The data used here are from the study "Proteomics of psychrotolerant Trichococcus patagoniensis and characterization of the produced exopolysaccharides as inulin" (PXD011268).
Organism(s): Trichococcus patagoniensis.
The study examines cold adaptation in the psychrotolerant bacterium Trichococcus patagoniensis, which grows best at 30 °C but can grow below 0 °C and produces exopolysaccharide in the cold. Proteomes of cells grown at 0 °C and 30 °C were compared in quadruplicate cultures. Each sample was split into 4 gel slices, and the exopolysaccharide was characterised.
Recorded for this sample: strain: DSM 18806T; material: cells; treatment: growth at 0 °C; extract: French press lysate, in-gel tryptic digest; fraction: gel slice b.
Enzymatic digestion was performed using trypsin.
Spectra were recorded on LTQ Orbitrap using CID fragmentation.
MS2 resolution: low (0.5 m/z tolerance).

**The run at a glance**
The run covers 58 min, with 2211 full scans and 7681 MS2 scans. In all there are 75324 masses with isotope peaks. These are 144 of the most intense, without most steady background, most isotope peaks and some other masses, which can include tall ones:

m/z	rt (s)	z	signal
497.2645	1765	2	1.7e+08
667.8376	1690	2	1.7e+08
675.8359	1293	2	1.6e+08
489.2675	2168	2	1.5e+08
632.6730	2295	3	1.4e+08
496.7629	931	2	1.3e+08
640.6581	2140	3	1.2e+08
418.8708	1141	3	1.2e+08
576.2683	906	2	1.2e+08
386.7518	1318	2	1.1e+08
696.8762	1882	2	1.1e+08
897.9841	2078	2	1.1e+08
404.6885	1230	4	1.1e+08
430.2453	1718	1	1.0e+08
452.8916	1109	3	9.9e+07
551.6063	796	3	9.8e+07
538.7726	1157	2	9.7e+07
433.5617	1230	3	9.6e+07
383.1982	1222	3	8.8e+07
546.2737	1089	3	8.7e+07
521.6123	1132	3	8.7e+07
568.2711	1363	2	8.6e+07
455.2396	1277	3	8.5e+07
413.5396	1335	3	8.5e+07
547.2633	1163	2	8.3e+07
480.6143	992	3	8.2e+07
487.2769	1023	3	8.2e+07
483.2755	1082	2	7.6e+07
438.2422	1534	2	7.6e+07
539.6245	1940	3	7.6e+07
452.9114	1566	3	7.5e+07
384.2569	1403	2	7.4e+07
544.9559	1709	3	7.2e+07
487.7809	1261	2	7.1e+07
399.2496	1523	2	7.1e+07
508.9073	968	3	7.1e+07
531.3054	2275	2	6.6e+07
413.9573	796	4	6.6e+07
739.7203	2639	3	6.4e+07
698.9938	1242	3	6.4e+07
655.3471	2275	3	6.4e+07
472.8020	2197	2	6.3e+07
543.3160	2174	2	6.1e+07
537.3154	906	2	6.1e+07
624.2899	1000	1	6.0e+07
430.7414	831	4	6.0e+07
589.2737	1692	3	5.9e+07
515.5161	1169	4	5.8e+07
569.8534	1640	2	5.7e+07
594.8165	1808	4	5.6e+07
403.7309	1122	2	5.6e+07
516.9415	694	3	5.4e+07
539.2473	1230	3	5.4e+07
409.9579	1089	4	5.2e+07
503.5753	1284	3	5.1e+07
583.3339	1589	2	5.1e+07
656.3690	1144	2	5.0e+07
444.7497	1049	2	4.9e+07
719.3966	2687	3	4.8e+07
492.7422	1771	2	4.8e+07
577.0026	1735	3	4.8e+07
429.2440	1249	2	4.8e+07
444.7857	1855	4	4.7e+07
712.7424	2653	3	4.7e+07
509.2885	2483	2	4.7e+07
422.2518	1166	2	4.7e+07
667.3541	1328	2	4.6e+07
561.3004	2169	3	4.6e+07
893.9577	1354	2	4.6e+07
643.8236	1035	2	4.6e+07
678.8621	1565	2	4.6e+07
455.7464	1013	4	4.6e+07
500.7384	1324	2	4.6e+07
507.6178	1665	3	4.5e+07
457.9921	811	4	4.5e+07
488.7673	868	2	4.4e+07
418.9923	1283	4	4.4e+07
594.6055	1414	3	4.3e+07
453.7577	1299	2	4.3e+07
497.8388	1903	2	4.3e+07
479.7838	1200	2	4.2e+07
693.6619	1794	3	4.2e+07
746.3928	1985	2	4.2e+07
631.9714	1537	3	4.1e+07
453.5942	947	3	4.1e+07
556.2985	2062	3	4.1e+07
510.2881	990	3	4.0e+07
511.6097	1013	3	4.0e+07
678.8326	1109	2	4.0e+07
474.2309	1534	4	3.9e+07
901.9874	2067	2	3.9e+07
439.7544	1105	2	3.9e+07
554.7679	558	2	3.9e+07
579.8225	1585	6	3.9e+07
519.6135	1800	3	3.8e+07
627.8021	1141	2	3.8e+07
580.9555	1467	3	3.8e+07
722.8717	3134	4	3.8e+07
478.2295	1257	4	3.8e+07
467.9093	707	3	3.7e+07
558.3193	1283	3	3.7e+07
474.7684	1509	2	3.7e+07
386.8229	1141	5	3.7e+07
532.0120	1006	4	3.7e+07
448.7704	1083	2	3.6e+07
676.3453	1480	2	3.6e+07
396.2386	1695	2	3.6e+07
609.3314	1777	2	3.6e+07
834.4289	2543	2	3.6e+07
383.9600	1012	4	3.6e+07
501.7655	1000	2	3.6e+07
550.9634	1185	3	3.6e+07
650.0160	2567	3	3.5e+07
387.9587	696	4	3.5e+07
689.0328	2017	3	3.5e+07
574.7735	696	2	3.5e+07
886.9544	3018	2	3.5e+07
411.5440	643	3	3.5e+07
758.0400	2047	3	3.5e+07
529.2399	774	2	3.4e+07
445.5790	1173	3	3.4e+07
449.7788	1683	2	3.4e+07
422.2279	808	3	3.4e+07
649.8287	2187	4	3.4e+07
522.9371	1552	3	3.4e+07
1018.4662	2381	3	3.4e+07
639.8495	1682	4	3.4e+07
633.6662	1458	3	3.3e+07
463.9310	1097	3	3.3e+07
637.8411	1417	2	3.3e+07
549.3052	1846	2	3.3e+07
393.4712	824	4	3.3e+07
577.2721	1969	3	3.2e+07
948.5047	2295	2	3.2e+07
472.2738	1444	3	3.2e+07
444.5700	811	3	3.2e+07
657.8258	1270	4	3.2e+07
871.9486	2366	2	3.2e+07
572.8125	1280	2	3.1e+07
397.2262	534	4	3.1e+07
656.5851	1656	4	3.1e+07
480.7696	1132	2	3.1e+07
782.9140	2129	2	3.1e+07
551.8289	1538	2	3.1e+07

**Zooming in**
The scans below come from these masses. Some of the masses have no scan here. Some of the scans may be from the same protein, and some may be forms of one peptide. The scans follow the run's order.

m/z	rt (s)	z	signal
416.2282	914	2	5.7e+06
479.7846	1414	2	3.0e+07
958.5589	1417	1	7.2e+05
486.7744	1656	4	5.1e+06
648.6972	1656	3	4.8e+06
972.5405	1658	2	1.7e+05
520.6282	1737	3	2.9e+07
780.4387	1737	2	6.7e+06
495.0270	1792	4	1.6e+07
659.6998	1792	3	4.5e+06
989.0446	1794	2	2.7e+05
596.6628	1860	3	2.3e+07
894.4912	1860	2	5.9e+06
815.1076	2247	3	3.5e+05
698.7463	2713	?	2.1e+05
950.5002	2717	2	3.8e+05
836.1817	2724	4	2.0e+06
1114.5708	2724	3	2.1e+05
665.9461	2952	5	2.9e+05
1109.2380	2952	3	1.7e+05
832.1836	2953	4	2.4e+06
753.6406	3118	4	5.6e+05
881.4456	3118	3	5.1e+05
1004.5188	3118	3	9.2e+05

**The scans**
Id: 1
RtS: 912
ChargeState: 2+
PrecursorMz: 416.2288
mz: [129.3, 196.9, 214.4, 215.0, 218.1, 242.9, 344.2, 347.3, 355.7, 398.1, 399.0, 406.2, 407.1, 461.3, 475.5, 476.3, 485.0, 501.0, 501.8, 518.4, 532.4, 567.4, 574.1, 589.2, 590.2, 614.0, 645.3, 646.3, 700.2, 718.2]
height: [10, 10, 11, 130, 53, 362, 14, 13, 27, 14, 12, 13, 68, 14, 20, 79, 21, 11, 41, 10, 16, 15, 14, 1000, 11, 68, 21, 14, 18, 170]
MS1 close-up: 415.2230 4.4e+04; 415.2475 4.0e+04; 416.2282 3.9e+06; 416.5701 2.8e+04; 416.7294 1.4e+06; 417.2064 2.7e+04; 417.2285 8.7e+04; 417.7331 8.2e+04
Match: IEIEEAK (99%)
Identified fragments:
218.1 y2
476.3 y4
589.2 y5
718.2 y6
242.9 b2
485.0 b4
614.0 b5
215.0 a2
407.1 precursor-18^2
590.2 y5 13C

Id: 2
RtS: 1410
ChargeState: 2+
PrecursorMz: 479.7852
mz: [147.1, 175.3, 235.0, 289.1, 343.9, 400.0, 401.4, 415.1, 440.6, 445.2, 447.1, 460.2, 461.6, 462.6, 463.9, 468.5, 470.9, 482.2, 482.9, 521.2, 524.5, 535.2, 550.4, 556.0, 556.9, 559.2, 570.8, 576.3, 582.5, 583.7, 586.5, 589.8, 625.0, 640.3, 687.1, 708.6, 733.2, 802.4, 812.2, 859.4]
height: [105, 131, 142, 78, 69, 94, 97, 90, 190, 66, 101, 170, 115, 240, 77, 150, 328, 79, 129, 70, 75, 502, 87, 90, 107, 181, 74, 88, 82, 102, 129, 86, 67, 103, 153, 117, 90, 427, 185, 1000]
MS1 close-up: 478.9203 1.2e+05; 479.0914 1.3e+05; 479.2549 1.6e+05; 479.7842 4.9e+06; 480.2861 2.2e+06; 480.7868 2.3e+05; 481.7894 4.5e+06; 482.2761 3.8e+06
Match: VGDQVSLLK (99%)
Identified fragments:
147.1 y1
460.2 y4
559.2 y5
802.4 y7
859.4 y8
400.0 b4
812.2 b8
482.2 b5-17
470.9 precursor-18^2

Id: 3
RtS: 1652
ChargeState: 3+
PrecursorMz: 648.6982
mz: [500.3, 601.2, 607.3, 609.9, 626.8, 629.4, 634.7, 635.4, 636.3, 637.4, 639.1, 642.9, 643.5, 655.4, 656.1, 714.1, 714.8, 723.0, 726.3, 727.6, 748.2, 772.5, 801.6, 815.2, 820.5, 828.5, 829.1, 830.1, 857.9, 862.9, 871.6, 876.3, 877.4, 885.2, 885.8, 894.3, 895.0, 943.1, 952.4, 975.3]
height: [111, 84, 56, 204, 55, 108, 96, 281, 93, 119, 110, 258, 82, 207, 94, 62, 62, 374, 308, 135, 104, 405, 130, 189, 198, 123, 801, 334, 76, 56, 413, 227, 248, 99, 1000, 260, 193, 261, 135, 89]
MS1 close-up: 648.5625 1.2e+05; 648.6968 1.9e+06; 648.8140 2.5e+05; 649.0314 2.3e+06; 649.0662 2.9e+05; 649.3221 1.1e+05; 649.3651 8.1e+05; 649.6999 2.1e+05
Match: REGYELQVSRPEVIIR (99%)
Identified fragments:
500.3 y4
629.4 y5
726.3 y6
655.4 y11^2
801.6 y13^2
894.3 y15^2
748.2 b6
876.3 b7
975.3 b8
609.9 b10^2
723.0 b12^2
772.5 b13^2
829.1 b14^2
885.8 b15^2
607.3 a5
642.9 precursor-18^3

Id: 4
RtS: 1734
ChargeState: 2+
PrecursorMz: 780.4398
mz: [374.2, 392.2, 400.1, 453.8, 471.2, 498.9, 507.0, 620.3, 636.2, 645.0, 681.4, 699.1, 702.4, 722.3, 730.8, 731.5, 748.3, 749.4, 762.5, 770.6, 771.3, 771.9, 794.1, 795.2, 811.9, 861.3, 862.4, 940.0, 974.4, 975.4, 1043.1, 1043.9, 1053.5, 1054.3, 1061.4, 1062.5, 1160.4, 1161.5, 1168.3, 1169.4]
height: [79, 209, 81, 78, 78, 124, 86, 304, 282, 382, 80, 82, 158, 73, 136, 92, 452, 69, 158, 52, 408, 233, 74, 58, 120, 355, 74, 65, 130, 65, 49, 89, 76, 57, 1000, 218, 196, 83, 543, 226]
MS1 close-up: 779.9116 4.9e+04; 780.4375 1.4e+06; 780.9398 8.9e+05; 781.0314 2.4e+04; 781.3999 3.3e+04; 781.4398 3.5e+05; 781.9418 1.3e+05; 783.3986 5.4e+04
Against scan 2, this peptide measures about 601.31 Da heavier. The peaks in common include that scan's b4. Moved by the same mass: that scan's y1 to 748.3 (y7 here), y4 to 1061.4 (y10 here), y5 to 1160.4 (y11 here).
Match: VGDQVSLLKLDGTSK (99%)
Identified fragments:
392.2 y4
507.0 y5
620.3 y6
748.3 y7
861.3 y8
974.4 y9
1061.4 y10
1160.4 y11
645.0 y12^2
702.4 y13^2
730.8 y14^2
400.1 b4
498.9 b5
699.1 b7
1053.5 b10
1168.3 b11
794.1 b8-18
471.2 a5
771.3 precursor-18^2
749.4 y7 13C
862.4 y8 13C
975.4 y9 13C
1054.3 b10 13C
1062.5 y10 13C
1161.5 y11 13C
1169.4 b11 13C

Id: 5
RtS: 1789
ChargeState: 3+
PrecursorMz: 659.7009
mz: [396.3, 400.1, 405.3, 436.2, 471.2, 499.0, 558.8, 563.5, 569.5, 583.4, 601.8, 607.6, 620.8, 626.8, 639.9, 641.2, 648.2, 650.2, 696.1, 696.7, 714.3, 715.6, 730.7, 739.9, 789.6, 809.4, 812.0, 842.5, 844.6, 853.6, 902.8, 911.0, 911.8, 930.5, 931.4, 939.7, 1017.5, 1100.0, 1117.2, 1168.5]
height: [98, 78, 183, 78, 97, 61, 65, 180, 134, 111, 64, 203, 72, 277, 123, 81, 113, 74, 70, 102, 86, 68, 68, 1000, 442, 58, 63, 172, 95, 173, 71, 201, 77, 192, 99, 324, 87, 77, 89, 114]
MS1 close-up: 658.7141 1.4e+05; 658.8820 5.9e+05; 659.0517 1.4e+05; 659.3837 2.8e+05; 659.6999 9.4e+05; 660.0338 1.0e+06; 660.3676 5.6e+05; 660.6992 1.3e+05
Against scan 4, this peptide measures about 417.22 Da heavier. Recurring here: scan 4's b4 and b11. Moved by the same mass, divided by the ion's charge: that scan's y4 to 809.4 (y7 here), y12^2 to 853.6 (y15^2 here), y13^2 to 911.0 (y16^2 here), y14^2 to 939.7 (y17^2 here).
Match: VGDQVSLLKLDGTSKNFR (99%)
Identified fragments:
436.2 y3
809.4 y7
405.3 y7^2
583.4 y10^2
639.9 y11^2
696.7 y12^2
739.9 y13^2
789.6 y14^2
853.6 y15^2
569.5 y15^3
911.0 y16^2
939.7 y17^2
626.8 y17^3
400.1 b4
1168.5 b11
844.6 y15-18^2
471.2 b9^2 or a5

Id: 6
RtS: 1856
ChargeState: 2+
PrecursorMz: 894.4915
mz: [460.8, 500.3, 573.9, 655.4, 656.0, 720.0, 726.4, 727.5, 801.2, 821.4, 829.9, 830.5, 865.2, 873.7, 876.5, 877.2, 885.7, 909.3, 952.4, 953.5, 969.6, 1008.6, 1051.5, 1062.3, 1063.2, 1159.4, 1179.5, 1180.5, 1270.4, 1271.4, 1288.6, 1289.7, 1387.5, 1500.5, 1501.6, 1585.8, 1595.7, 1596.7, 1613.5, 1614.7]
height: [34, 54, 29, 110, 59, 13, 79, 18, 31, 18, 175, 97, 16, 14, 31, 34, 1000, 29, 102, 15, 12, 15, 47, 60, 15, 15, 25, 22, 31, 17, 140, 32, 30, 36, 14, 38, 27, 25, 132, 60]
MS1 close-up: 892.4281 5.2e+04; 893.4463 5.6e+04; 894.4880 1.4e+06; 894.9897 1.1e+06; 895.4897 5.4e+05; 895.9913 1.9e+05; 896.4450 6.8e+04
Against scan 3, the neutral mass is about 156.10 Da lighter. Shared peaks include scan 3's y4, y6 and y11^2.
Match: EGYELQVSRPEVIIR (99%)
Identified fragments:
500.3 y4
726.4 y6
655.4 y11^2
829.9 y14^2
1062.3 b9
1159.4 b10
1288.6 b11
1387.5 b12
1500.5 b13
1613.5 b14
952.4 y8-17
1051.5 y9-17
1179.5 y10-17
460.8 b4-18
573.9 b5-18
1270.4 b11-18
1595.7 b14-18
1585.8 a14
885.7 precursor-18^2
727.5 y6 13C
953.5 y8-17 13C
1063.2 b9 13C
1180.5 y10-17 13C
1289.7 b11 13C
1501.6 b13 13C
1614.7 b14 13C

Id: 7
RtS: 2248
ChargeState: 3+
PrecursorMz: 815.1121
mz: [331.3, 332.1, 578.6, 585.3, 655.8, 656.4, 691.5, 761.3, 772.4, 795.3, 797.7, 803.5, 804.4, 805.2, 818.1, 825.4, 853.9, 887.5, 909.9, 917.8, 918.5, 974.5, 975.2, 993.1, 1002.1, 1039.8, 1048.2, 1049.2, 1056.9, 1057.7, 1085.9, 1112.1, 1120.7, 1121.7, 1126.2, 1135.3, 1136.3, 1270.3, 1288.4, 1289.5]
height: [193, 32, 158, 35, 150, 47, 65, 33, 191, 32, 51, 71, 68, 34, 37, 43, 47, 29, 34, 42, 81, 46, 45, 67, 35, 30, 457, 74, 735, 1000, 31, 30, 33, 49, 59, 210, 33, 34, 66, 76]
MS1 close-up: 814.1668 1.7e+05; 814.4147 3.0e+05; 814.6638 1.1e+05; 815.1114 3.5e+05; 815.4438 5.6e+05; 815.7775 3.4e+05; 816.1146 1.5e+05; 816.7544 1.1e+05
Match: EGYELQVSRPEVIIREVDGVR (90%)
Identified fragments:
331.3 y3
578.6 y10^2
691.5 y12^2
655.8 y17^3
772.4 y20^3
1085.9 b19^2
1135.3 b20^2
656.4 y6-18
918.5 y16-17^2
1126.2 b20-18^2
1056.9 b18^2 or y9

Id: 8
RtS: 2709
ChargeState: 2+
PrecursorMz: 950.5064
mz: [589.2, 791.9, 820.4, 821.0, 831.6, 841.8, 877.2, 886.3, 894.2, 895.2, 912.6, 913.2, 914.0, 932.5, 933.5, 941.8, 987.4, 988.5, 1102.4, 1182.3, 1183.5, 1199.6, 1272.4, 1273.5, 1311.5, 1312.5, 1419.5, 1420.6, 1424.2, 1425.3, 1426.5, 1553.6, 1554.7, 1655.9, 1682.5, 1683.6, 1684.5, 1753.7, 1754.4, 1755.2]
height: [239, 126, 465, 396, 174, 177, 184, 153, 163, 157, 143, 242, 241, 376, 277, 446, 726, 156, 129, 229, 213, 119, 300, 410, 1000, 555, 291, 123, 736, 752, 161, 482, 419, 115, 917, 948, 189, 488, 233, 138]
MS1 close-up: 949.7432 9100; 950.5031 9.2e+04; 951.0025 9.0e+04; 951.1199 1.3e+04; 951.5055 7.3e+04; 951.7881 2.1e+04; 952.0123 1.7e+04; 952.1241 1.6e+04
Compared with scan 1, this peptide measures about 1068.56 Da heavier. Recurring here: that scan's y5. Shifted by that mass: that scan's b2 to 1311.5 (b11 here), b4 to 1553.6 (b13 here), b5 to 1682.5 (b14 here).
Match: LFGYFGLDRIEIEEAK (99%)
Identified fragments:
589.2 y5
987.4 y8
1102.4 y9
1272.4 y11
1419.5 y12
791.9 y13^2
820.4 y14^2
894.2 y15^2
913.2 b8
1182.3 b10
1311.5 b11
1553.6 b13
1682.5 b14
841.8 b14^2
1753.7 b15
877.2 b15^2
988.5 y8 13C
1312.5 b11 13C
1420.6 y12 13C
1554.7 b13 13C
1683.6 b14 13C

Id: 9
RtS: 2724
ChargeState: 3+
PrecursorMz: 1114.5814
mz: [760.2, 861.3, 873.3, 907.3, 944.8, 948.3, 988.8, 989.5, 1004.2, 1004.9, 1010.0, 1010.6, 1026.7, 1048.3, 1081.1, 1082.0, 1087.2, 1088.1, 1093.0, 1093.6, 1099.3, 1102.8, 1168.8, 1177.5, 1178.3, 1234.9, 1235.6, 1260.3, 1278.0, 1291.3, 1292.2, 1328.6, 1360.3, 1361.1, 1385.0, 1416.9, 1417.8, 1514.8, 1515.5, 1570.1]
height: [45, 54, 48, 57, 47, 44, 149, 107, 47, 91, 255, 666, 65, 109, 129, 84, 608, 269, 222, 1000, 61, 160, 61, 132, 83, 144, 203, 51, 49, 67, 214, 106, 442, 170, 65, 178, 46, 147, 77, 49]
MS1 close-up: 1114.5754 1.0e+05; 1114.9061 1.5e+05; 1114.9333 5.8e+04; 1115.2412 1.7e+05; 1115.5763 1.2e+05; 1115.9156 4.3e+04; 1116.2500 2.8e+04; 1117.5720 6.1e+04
Match: EALPVLHIDEPTLQM[Oxidation]TFLTNNSPFAGREGK (90%)
Identified fragments:
861.3 y8
1177.5 y21^2
1234.9 y22^2
1360.3 y24^2
907.3 y24^3
1416.9 y25^2
944.8 y25^3
1514.8 y27^2
1010.6 y27^3
1048.3 y28^3
1570.1 b28^2

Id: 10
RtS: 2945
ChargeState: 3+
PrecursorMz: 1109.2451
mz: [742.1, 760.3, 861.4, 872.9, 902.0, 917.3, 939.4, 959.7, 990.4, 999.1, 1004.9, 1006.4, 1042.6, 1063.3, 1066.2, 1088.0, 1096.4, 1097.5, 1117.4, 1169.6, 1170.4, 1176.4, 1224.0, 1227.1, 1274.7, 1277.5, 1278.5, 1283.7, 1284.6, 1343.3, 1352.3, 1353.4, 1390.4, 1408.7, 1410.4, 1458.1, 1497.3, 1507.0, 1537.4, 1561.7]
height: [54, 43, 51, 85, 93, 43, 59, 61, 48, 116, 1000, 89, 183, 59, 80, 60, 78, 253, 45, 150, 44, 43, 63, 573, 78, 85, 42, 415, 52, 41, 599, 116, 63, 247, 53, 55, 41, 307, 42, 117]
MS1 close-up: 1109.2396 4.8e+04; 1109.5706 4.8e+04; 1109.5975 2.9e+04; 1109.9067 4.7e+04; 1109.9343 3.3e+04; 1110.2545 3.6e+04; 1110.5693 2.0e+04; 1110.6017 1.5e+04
Compared with scan 9, this peptide measures about 16.01 Da lighter. Recurring here: that scan's y8. Shifted by that mass, divided by the ion's charge: scan 9's b28^2 to 1561.7, y21^2 to 1169.6, y22^2 to 1227.1, y24^2 to 1352.3, y24^3 to 902.0.
Match: EALPVLHIDEPTLQMTFLTNNSPFAGREGK (99%)
Identified fragments:
861.4 y8
1176.4 y11
1277.5 y12
1006.4 y18^2
1169.6 y21^2
1227.1 y22^2
1283.7 y23^2
1352.3 y24^2
902.0 y24^3
1408.7 y25^2
1458.1 y26^2
1507.0 y27^2
1004.9 y27^3
1042.6 y28^3
1117.4 b10
1497.3 b27^2
1561.7 b28^2
1274.7 y23-18^2
1343.3 y24-18^2
1278.5 y12 13C

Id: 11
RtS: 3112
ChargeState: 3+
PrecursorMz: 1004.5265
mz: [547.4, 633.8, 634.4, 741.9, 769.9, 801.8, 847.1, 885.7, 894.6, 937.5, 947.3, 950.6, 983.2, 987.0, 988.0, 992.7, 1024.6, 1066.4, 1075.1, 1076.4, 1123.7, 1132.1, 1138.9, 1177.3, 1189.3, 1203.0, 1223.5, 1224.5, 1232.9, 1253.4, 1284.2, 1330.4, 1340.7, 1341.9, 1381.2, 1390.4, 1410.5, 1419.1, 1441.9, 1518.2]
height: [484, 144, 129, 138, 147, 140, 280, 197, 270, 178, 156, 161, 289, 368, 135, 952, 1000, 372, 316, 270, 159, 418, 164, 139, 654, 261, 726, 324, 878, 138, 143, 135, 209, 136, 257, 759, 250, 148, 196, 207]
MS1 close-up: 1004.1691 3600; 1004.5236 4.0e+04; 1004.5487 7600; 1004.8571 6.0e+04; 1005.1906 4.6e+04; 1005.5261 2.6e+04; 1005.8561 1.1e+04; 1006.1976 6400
Match: EALPVLHIDEPTLQMTFLTNNSPFAGR (90%)
Identified fragments:
547.4 y5
634.4 y6
1076.4 y10
1223.5 y11
1441.9 y26^2
1189.3 b21^2
1232.9 b22^2
1390.4 b25^2
1419.1 b26^2
1340.7 y24-18^2
769.9 b14-18^2
1123.7 b20-18^2
1224.5 y11 13C

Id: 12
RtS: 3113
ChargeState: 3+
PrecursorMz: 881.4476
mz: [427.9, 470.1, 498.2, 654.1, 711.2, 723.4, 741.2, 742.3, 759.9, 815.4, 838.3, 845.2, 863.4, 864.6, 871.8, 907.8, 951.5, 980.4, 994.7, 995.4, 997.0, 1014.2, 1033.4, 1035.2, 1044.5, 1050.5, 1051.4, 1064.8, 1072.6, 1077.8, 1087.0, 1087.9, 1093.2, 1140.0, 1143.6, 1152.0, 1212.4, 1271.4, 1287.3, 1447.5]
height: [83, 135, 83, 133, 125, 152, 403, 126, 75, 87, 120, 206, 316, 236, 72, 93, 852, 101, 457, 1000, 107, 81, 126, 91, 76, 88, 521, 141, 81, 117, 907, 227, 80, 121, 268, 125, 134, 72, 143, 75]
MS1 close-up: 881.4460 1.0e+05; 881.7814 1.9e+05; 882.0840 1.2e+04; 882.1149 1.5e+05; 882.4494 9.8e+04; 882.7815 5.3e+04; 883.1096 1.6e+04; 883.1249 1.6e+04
Match: AGDLIAISGMEDIFVGETVTPVDHR (60%); alternatively other (40%)
Identified fragments:
951.5 y17^2
995.4 y18^2
1051.4 y19^2
1087.0 y20^2
1143.6 y21^2
470.1 b5
654.1 b7
741.2 b8
1077.8 y20-18^2
742.3 b8 13C

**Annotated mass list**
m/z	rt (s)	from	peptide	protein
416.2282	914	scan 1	IEIEEAK	bipA
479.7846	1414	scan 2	VGDQVSLLK	bipA
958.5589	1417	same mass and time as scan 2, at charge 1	VGDQVSLLK	bipA
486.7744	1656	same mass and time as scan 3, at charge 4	REGYELQVSRPEVIIR	bipA
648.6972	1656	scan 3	REGYELQVSRPEVIIR	bipA
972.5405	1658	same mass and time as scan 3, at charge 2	REGYELQVSRPEVIIR	bipA
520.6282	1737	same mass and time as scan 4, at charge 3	VGDQVSLLKLDGTSK	bipA
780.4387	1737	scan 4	VGDQVSLLKLDGTSK	bipA
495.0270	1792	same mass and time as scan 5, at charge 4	VGDQVSLLKLDGTSKNFR	bipA
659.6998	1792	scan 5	VGDQVSLLKLDGTSKNFR	bipA
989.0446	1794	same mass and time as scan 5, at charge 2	VGDQVSLLKLDGTSKNFR	bipA
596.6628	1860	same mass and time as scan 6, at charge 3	EGYELQVSRPEVIIR	bipA
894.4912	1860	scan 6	EGYELQVSRPEVIIR	bipA
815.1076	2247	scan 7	EGYELQVSRPEVIIREVDGVR	bipA
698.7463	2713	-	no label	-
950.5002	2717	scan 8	LFGYFGLDRIEIEEAK	bipA
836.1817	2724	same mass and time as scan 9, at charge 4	EALPVLHIDEPTLQM[Oxidation]TFLTNNSPFAGREGK	bipA
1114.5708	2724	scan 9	EALPVLHIDEPTLQM[Oxidation]TFLTNNSPFAGREGK	bipA
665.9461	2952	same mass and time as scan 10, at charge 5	EALPVLHIDEPTLQMTFLTNNSPFAGREGK	bipA
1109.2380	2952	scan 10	EALPVLHIDEPTLQMTFLTNNSPFAGREGK	bipA
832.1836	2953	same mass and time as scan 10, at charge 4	EALPVLHIDEPTLQMTFLTNNSPFAGREGK	bipA
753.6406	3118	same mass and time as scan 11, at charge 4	EALPVLHIDEPTLQMTFLTNNSPFAGR	bipA
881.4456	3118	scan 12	AGDLIAISGMEDIFVGETVTPVDHR (uncertain)	bipA, if the peptide is right
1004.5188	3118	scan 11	EALPVLHIDEPTLQMTFLTNNSPFAGR	bipA

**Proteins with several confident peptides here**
- Scans 1, 2, 3, 4, 5, 6, 7, 8, 9, 10 and 11: 10 peptides of Large ribosomal subunit assembly factor BipA (bipA, A0A2T5IRC9). These scans cover residues 237-254, 258-273, 299-328 and 379-400 of its 612 residues. Scan 12 may belong here too.